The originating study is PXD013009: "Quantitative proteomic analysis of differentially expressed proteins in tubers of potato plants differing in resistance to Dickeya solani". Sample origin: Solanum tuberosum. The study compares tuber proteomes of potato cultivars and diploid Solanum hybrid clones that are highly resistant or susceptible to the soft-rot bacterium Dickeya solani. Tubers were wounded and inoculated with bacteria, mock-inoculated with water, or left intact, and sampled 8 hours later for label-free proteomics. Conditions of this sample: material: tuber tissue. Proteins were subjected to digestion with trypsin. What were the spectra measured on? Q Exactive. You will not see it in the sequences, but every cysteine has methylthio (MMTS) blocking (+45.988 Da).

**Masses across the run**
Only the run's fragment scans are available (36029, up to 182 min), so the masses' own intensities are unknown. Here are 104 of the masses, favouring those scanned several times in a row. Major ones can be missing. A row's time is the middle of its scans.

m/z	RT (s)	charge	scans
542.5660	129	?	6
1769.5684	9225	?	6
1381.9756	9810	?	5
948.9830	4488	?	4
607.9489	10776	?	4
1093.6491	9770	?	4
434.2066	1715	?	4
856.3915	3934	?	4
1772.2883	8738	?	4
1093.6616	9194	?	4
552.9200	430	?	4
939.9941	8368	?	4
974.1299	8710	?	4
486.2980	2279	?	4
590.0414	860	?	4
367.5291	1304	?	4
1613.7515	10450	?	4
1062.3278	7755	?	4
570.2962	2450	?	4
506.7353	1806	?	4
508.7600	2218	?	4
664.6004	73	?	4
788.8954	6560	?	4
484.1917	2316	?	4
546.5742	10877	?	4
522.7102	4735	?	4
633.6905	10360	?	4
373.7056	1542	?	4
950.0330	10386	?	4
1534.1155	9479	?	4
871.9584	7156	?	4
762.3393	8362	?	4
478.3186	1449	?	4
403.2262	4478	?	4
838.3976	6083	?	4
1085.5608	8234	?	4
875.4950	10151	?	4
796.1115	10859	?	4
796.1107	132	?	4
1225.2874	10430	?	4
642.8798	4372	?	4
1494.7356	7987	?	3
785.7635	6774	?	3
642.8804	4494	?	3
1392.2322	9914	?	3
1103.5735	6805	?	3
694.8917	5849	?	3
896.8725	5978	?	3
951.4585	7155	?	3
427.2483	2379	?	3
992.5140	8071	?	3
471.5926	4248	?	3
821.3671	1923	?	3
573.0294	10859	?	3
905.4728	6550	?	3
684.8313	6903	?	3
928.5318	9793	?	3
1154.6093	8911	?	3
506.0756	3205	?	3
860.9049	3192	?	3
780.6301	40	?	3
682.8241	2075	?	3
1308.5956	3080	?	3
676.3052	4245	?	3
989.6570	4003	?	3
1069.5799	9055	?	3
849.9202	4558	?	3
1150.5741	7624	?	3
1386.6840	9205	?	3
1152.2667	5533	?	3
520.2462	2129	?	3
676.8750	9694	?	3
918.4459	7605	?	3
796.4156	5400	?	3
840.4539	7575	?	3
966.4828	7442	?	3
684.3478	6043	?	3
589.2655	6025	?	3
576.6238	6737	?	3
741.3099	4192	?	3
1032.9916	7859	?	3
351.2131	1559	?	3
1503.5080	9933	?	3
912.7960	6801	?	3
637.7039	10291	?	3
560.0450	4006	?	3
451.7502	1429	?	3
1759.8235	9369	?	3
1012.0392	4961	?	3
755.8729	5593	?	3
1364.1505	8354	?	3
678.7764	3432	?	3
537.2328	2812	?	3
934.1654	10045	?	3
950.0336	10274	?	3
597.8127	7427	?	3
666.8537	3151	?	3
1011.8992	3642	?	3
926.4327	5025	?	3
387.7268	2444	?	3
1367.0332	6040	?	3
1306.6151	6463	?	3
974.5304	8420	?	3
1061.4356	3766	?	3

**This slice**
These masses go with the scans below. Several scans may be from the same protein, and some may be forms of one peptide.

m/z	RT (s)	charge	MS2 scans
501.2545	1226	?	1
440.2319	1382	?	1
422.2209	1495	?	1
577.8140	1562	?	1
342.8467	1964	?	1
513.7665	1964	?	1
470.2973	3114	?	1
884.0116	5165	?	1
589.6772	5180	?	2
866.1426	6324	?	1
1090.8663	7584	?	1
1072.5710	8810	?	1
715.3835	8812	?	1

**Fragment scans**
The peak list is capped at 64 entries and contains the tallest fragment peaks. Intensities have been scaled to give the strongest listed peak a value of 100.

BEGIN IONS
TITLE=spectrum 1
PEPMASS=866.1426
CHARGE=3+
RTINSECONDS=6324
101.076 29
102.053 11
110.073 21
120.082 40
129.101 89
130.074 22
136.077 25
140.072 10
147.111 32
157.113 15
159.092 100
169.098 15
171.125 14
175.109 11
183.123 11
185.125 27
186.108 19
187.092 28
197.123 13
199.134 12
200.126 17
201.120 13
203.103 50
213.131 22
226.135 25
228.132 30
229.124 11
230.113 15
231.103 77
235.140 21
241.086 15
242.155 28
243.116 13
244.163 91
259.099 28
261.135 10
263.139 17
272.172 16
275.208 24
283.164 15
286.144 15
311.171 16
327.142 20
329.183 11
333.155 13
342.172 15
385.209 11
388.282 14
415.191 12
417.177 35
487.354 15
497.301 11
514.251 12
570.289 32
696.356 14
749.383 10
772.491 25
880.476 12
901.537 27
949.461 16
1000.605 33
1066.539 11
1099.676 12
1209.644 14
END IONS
Fragment annotation:
- y1+, 147.111
- y2+, 275.208
- y4+, 487.354
- y7+, 772.491
- y8+, 901.537
- y9+, 1000.605
- y10+, 1099.676
- b3+, 417.177
- b9+, 1066.539
- b13++, 749.383
- y1-H2O+, 129.101
- b8-H2O+, 949.461
- a2+, 203.103
- FGQ internal, 333.155
- VVEG internal, 385.209
- immonium H, 110.073
- immonium F, 120.082
- immonium W, 159.092
Assignment: TEWLDGKHVVFGQVVEGLDVIKK
Reliability: high, 90%
Protein: Peptidyl-prolyl cis-trans isomerase (KY290_003313, A0ABQ7WSK4)

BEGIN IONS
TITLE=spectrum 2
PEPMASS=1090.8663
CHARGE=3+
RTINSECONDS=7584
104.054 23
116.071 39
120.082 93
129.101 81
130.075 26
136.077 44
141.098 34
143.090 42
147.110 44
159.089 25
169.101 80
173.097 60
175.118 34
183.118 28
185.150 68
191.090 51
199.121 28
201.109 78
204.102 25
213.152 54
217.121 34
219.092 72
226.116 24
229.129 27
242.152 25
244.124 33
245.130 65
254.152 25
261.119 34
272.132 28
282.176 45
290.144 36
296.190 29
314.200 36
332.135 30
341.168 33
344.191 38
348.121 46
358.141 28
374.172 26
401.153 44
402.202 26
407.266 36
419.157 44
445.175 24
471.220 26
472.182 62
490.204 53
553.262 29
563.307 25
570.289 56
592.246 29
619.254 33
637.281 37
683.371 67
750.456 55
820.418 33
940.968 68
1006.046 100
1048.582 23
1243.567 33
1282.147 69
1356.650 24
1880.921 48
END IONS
Fragment annotation:
- y1+, 175.118
- y5+, 563.307
- y7+, 820.418
- y11+, 1243.567
- y12+, 1356.650
- y17+, 1880.921
- y17++, 940.968
- y24++, 1282.147
- b3+, 348.121
- b4+, 419.157
- b5+, 490.204
- y7-NH3++, 402.202
- b4-H2O+, 401.153
- b5-H2O+, 472.182
- b6-H2O+, 619.254
- PAISSN internal, 570.289
- immonium M, 104.054
- immonium F, 120.082
- immonium W, 159.089
Assignment: SMEAAFAPAISSNIPWAAVLGNHDQESTLSR
Reliability: high, 90%
Protein: Calcineurin-like phosphoesterase domain-containing protein (KY290_008360, A0ABQ7W8D4)

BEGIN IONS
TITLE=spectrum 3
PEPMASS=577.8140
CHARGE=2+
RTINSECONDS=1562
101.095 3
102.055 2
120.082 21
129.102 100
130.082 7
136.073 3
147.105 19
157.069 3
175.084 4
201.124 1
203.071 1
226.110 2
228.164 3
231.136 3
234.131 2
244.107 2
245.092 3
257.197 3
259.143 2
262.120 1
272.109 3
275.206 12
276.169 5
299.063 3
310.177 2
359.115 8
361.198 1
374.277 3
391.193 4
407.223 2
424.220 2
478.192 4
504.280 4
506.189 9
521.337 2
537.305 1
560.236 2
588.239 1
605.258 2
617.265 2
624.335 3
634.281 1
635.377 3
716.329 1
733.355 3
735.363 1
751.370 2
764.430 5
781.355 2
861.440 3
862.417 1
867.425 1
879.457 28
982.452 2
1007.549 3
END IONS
Fragment annotation:
- y2+, 275.206
- y3+, 374.277
- y4+, 521.337
- y5+, 635.377
- y6+, 764.430
- y7+, 879.457
- y8+, 1007.549
- y8++, 504.280
- b2+, 276.169
- b3+, 391.193
- b5+, 634.281
- b6+, 781.355
- y1-H2O+, 129.102
- y2-H2O+, 257.197
- y7-H2O+, 861.440
- b2-NH3+, 259.143
- b5-NH3+, 617.265
- b7-H2O+, 862.417
- DENF internal, 506.189
- immonium E, 102.055
- immonium F, 120.082
Assignment: FKDENFVKK
Reliability: very high, 99%
Protein: Peptidyl-prolyl cis-trans isomerase (KY290_003313, A0ABQ7WSK4)

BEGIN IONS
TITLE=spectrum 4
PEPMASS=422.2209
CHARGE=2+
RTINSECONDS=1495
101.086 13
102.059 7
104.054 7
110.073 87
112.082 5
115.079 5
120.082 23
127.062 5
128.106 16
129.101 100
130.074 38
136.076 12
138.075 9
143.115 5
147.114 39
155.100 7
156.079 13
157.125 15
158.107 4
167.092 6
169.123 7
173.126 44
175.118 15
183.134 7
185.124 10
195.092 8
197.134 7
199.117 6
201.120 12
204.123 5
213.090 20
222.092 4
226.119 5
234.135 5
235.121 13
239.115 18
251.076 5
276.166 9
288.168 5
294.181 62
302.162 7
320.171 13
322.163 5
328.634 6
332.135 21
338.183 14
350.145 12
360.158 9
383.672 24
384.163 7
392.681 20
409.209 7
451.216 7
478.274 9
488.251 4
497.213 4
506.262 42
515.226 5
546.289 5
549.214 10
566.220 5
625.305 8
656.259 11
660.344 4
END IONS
Fragment annotation:
- y1+, 147.114
- y2+, 294.181
- y3+, 409.209
- y4+, 506.262
- y5++, 322.163
- b2+, 201.120
- b3+, 338.183
- y1-H2O+, 129.101
- y4-H2O+, 488.251
- y5-H2O+, 625.305
- b3-H2O+, 320.171
- a2+, 173.126
- HPD internal, 350.145
- PDF internal, 360.158
- HPDF internal, 497.213
- immonium H, 110.073
- immonium F, 120.082
Assignment: VTHPDFK
Reliability: very high, 98%
Protein: AAA+ ATPase domain-containing protein (KY290_029493, A0ABQ7UMV6)

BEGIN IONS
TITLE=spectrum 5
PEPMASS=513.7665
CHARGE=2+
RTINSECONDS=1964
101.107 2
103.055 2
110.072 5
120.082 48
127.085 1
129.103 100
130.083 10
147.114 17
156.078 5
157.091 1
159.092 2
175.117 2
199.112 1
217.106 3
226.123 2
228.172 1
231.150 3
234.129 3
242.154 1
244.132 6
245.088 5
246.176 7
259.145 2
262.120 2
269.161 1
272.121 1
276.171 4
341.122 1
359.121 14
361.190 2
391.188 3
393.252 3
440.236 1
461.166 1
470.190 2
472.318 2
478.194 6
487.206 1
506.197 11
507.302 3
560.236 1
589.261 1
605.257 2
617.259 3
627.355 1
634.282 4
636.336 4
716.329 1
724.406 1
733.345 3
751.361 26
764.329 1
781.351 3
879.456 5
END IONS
Against scan 3, this peptide measures about 128.10 Da lighter. Recurring here: scan 3's b2+, b5+ and b6+. Shifted by that mass: that scan's y2+ to 147.114 (y1+ here), y3+ to 246.176 (y2+ here), y4+ to 393.252 (y3+ here), y6+ to 636.336 (y5+ here), y7+ to 751.361 (y6+ here).
Fragment annotation:
- y1+, 147.114
- y2+, 246.176
- y3+, 393.252
- y4+, 507.302
- y5+, 636.336
- y6+, 751.361
- y7+, 879.456
- y7++, 440.236
- b2+, 276.171
- b5+, 634.282
- b6+, 781.351
- y1-H2O+, 129.103
- y2-H2O+, 228.172
- y6-H2O+, 733.345
- b2-NH3+, 259.145
- b5-NH3+, 617.259
- b6-NH3+, 764.329
- DEN internal, 359.121
- NFV internal, 361.190
- immonium K, 101.107
- immonium F, 120.082
Assignment: FKDENFVK
Reliability: very high, 99%
Protein: Peptidyl-prolyl cis-trans isomerase (KY290_003313, A0ABQ7WSK4)

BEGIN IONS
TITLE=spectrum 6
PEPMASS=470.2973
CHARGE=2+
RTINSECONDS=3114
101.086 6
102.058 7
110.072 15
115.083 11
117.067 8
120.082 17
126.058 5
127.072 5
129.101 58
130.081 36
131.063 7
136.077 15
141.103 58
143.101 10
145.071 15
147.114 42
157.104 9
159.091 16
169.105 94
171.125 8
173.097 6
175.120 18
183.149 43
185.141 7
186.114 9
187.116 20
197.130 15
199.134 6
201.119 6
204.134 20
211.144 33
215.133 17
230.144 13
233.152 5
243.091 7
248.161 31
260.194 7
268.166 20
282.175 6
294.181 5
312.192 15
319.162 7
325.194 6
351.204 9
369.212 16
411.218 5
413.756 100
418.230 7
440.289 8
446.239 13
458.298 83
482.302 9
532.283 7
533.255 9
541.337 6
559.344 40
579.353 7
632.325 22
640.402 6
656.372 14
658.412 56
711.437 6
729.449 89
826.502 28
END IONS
Fragment annotation:
- y1+, 147.114
- y2+, 248.161
- y4+, 458.298
- y5+, 559.344
- y6+, 658.412
- y7+, 729.449
- y8+, 826.502
- y8++, 413.756
- b2+, 211.144
- b5+, 482.302
- b6+, 579.353
- y1-H2O+, 129.101
- y4-H2O+, 440.289
- y5-H2O+, 541.337
- y6-H2O+, 640.402
- y7-H2O+, 711.437
- a2+, 183.149
- PAV internal, 268.166
- TPL-H2O internal, 294.181
- TPL internal, 312.192
- PAVT internal, 369.212
Assignment: IPAVTPLTK
Reliability: very high, 99%
Protein: AAA+ ATPase domain-containing protein (KY290_029493, A0ABQ7UMV6)

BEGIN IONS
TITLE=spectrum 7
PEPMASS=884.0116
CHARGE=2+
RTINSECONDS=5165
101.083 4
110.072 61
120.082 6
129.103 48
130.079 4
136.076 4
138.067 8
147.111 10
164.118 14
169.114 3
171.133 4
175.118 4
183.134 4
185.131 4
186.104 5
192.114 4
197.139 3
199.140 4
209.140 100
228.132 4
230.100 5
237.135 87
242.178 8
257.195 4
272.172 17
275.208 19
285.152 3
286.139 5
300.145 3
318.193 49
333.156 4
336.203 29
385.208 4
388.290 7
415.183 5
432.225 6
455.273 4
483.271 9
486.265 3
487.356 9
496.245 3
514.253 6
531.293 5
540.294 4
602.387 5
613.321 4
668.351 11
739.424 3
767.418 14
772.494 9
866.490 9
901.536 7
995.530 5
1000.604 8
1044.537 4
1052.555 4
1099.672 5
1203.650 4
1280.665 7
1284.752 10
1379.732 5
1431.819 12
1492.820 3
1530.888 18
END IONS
Against scan 1, this peptide measures about 829.40 Da lighter. The peaks in common include that scan's y1+, y2+, y4+, y7+, y8+, y9+ and y10+. Shifted by that mass: scan 1's b9+ to 237.135 (b2+ here).
Fragment annotation:
- y1+, 147.111
- y2+, 275.208
- y3+, 388.290
- y4+, 487.356
- y5+, 602.387
- y7+, 772.494
- y8+, 901.536
- y9+, 1000.604
- y10+, 1099.672
- y12+, 1284.752
- y13+, 1431.819
- y14+, 1530.888
- b2+, 237.135
- b3+, 336.203
- b4+, 483.271
- b5+, 540.294
- b6+, 668.351
- b7+, 767.418
- b8+, 866.490
- b9+, 995.530
- b10+, 1052.555
- b12+, 1280.665
- b13+, 1379.732
- b14+, 1492.820
- y1-H2O+, 129.103
- y2-H2O+, 257.195
- b3-H2O+, 318.193
- a2+, 209.140
- a7+, 739.424
- QV internal, 228.132
- VEG internal, 286.139
- FGQ internal, 333.156
- VVEG internal, 385.208
- EGLD internal, 415.183
- VFGQ internal, 432.225
- immonium H, 110.072
- immonium F, 120.082
Assignment: HVVFGQVVEGLDVIKK
Reliability: very high, 99%
Protein: Peptidyl-prolyl cis-trans isomerase (KY290_003313, A0ABQ7WSK4)

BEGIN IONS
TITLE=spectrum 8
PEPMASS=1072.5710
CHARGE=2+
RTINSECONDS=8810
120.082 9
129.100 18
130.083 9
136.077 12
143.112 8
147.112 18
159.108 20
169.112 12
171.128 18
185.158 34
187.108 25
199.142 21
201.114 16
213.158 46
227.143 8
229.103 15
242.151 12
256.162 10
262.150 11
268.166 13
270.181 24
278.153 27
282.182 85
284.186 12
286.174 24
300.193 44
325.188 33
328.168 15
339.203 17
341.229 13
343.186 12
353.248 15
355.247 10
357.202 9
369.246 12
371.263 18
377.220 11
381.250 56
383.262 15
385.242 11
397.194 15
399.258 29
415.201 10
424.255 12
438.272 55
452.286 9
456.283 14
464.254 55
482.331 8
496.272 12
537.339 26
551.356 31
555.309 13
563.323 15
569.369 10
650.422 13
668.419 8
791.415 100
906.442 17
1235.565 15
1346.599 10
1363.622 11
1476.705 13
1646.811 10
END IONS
Fragment annotation:
- y1+, 147.112
- y2+, 278.153
- y3+, 377.220
- y4+, 464.254
- y5+, 563.323
- y7+, 791.415
- y8+, 906.442
- y11+, 1235.565
- y12+, 1363.622
- y13+, 1476.705
- y15+, 1646.811
- b2+, 213.158
- b3+, 300.193
- b4+, 399.258
- y12-NH3+, 1346.599
- b3-H2O+, 282.182
- b4-H2O+, 381.250
- b6-H2O+, 537.339
- b7-H2O+, 650.422
- a4+, 371.263
- SV internal, 187.108
- VV internal, 199.142
- LQ internal, 242.151
- SVV-H2O internal, 268.166
- VGL internal, 270.181
- SVV internal, 286.174
- PMV internal, 328.168
- VGLL internal, 383.262
- PMVS internal, 415.201
Assignment: VLSVVGLLQDDVDPMVSVMK
Reliability: very high, 99%
Protein: AAA+ ATPase domain-containing protein (KY290_029493, A0ABQ7UMV6)

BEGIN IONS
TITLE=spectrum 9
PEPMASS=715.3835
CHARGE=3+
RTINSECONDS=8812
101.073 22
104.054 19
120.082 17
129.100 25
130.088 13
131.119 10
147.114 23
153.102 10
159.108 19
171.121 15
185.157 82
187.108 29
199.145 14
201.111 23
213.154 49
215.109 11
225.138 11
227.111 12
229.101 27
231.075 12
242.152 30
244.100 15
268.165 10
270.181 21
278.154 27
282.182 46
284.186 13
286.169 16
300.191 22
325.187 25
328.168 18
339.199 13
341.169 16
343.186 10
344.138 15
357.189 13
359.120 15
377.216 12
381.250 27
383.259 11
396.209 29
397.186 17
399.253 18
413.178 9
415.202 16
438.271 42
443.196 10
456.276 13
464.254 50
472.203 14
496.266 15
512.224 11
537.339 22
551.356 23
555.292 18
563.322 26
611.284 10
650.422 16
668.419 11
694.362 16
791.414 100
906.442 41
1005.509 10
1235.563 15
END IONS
Same neutral mass as scan 8, at another charge and at about the same time. The peaks in common include that scan's y1+, y2+, y3+, y4+, y5+, y7+, y8+ and y11+.
Fragment annotation:
- y1+, 147.114
- y2+, 278.154
- y3+, 377.216
- y4+, 464.254
- y5+, 563.322
- y6+, 694.362
- y7+, 791.414
- y7++, 396.209
- y8+, 906.442
- y9+, 1005.509
- y11+, 1235.563
- b3+, 300.191
- b4+, 399.253
- y1-NH3+, 130.088
- b3-H2O+, 282.182
- b4-H2O+, 381.250
- b6-H2O+, 537.339
- b7-H2O+, 650.422
- VGL internal, 270.181
- PMV internal, 328.168
- QDD internal, 359.120
- PMVS internal, 415.202
- VDPM internal, 443.196
- LQDD internal, 472.203
- immonium M, 104.054
Assignment: VLSVVGLLQDDVDPMVSVMK
Reliability: very high, 99%
Protein: AAA+ ATPase domain-containing protein (KY290_029493, A0ABQ7UMV6)

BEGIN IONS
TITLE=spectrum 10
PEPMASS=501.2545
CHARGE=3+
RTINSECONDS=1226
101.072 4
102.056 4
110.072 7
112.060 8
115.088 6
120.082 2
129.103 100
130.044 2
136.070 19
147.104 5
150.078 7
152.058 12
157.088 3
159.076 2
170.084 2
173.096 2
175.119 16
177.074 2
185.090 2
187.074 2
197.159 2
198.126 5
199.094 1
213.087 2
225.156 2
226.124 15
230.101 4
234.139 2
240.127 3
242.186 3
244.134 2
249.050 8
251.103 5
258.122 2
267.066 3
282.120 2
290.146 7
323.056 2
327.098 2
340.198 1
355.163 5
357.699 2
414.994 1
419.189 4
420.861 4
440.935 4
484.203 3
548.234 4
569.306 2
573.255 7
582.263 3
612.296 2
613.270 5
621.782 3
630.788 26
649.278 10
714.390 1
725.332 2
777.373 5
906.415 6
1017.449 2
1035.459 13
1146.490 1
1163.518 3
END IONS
Fragment annotation:
- y1+, 175.119
- y2+, 290.146
- y3+, 419.189
- y4+, 548.234
- y5+, 649.278
- y6+, 777.373
- y7+, 906.415
- y8+, 1035.459
- y9+, 1163.518
- y9++, 582.263
- y10++, 630.788
- y10+++, 420.861
- b2+, 242.186
- y8-H2O+, 1017.449
- y9-NH3+, 1146.490
- y9-H2O++, 573.255
- y10-H2O++, 621.782
- PQE internal, 355.163
- PQEE internal, 484.203
- PQEEK internal, 612.296
- immonium Q, 101.072
- immonium E, 102.056
Assignment: LKPQEEKTEEDR
Reliability: very high, 99%
Protein: AAA+ ATPase domain-containing protein (KY290_029493, A0ABQ7UMV6)

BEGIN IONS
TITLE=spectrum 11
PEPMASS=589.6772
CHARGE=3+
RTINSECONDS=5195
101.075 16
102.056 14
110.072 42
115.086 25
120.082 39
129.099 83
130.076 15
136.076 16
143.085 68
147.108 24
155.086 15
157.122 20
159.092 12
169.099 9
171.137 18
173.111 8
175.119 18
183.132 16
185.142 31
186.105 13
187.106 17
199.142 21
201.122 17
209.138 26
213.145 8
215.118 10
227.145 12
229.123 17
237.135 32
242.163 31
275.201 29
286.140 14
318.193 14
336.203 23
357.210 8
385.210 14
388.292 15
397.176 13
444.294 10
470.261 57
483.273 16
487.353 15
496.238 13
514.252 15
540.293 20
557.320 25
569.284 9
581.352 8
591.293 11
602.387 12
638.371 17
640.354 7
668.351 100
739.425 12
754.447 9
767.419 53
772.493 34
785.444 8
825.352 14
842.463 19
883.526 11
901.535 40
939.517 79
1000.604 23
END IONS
The same neutral mass as scan 7, in a different charge state. The peaks in common include scan 7's b5+, b6+, b7+, y3+, y5+, y7+, y8+ and y9+.
Fragment annotation:
- y3+, 388.292
- y5+, 602.387
- y7+, 772.493
- y8+, 901.535
- y9+, 1000.604
- b2+, 237.135
- b3+, 336.203
- b4+, 483.273
- b5+, 540.293
- b6+, 668.351
- b7+, 767.419
- y8-H2O+, 883.526
- b3-H2O+, 318.193
- a2+, 209.138
- a6+, 640.354
- a7+, 739.425
- VEG internal, 286.140
- VVEG internal, 385.210
- immonium E, 102.056
- immonium H, 110.072
- immonium F, 120.082
Assignment: HVVFGQVVEGLDVIKK
Reliability: very high, 99%
Protein: Peptidyl-prolyl cis-trans isomerase (KY290_003313, A0ABQ7WSK4)

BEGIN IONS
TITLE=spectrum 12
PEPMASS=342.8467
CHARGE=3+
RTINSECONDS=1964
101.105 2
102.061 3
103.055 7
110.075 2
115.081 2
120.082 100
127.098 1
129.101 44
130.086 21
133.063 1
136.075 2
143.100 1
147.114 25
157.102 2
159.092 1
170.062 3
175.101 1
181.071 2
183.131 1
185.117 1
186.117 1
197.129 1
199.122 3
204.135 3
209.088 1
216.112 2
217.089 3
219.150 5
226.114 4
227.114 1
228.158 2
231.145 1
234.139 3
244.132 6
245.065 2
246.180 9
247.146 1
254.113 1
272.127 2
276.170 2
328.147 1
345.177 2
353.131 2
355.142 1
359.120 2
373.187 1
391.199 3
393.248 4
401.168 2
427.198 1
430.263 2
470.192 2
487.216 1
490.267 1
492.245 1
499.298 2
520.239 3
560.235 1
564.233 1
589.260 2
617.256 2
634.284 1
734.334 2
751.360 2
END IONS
Same neutral mass as scan 5, at another charge and at about the same time. Shared peaks include scan 5's b2+, b5+, y1+, y2+, y3+ and y6+.
Fragment annotation:
- y1+, 147.114
- y2+, 246.180
- y3+, 393.248
- y3++, 197.129
- y6+, 751.360
- b2+, 276.170
- b3+, 391.199
- b4+, 520.239
- b5+, 634.284
- y1-H2O+, 129.101
- y1-NH3+, 130.086
- y2-NH3++, 115.081
- y4-NH3+, 490.267
- y6-NH3+, 734.334
- b3-H2O+, 373.187
- b5-NH3+, 617.256
- a4+, 492.245
- FV-CO internal, 219.150
- FV internal, 247.146
- DEN internal, 359.120
- KDEN internal, 487.216
- immonium F, 120.082
Assignment: FKDENFVK
Reliability: very high, 99%
Protein: Peptidyl-prolyl cis-trans isomerase (KY290_003313, A0ABQ7WSK4)

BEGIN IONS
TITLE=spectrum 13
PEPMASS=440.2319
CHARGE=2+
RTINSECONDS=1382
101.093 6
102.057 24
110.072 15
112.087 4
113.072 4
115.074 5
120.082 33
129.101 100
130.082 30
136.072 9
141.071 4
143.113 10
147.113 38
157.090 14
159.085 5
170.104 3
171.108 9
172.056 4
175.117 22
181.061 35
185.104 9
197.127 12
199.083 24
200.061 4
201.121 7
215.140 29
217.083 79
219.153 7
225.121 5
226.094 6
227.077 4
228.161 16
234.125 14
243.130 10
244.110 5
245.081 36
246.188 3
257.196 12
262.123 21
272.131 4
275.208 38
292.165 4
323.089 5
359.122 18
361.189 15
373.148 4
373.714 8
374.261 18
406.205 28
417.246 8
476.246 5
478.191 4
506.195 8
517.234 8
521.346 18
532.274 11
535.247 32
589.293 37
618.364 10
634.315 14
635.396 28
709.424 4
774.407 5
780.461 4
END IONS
Relative to scan 3, this peptide measures about 275.16 Da lighter. Shared peaks include that scan's y2+ and y4+. Shifted by that mass: scan 3's b5+ to 359.122 (b3+ here), b6+ to 506.195 (b4+ here).
Fragment annotation:
- y1+, 147.113
- y2+, 275.208
- y4+, 521.346
- y5+, 635.396
- b2+, 245.081
- b3+, 359.122
- b4+, 506.195
- y1-H2O+, 129.101
- y2-H2O+, 257.196
- y5-NH3+, 618.364
- y6-H2O++, 373.714
- a2+, 217.083
- NFV internal, 361.189
- immonium E, 102.057
- immonium F, 120.082
Assignment: DENFVKK
Reliability: high, 95%
Protein: Peptidyl-prolyl cis-trans isomerase (KY290_003313, A0ABQ7WSK4)

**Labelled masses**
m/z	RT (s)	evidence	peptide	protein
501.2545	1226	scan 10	LKPQEEKTEEDR	AAA+ ATPase domain-containing protein (A0ABQ7UMV6)
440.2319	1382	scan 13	DENFVKK	Peptidyl-prolyl cis-trans isomerase (A0ABQ7WSK4)
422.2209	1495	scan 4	VTHPDFK	AAA+ ATPase domain-containing protein (A0ABQ7UMV6)
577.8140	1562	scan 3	FKDENFVKK	Peptidyl-prolyl cis-trans isomerase (A0ABQ7WSK4)
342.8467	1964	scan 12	FKDENFVK	Peptidyl-prolyl cis-trans isomerase (A0ABQ7WSK4)
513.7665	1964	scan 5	FKDENFVK	Peptidyl-prolyl cis-trans isomerase (A0ABQ7WSK4)
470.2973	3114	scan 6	IPAVTPLTK	AAA+ ATPase domain-containing protein (A0ABQ7UMV6)
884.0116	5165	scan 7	HVVFGQVVEGLDVIKK	Peptidyl-prolyl cis-trans isomerase (A0ABQ7WSK4)
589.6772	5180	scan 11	HVVFGQVVEGLDVIKK	Peptidyl-prolyl cis-trans isomerase (A0ABQ7WSK4)
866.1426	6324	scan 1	TEWLDGKHVVFGQVVEGLDVIKK	Peptidyl-prolyl cis-trans isomerase (A0ABQ7WSK4)
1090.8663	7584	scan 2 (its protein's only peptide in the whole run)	SMEAAFAPAISSNIPWAAVLGNHDQESTLSR	Calcineurin-like phosphoesterase domain-containing protein (A0ABQ7W8D4) (rests on one peptide)
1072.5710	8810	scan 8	VLSVVGLLQDDVDPMVSVMK	AAA+ ATPase domain-containing protein (A0ABQ7UMV6)
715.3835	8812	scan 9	VLSVVGLLQDDVDPMVSVMK	AAA+ ATPase domain-containing protein (A0ABQ7UMV6)

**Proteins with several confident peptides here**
- Scans 1, 3, 5, 7, 11, 12 and 13: 5 peptides of Peptidyl-prolyl cis-trans isomerase (KY290_003313, A0ABQ7WSK4). These scans cover residues 90-98 and 126-148 of its 171 residues.
- Scans 4, 6, 8, 9 and 10: 4 peptides of AAA+ ATPase domain-containing protein (KY290_029493, A0ABQ7UMV6). These scans cover residues 53-61, 89-100, 160-179 and 418-424 of its 444 residues.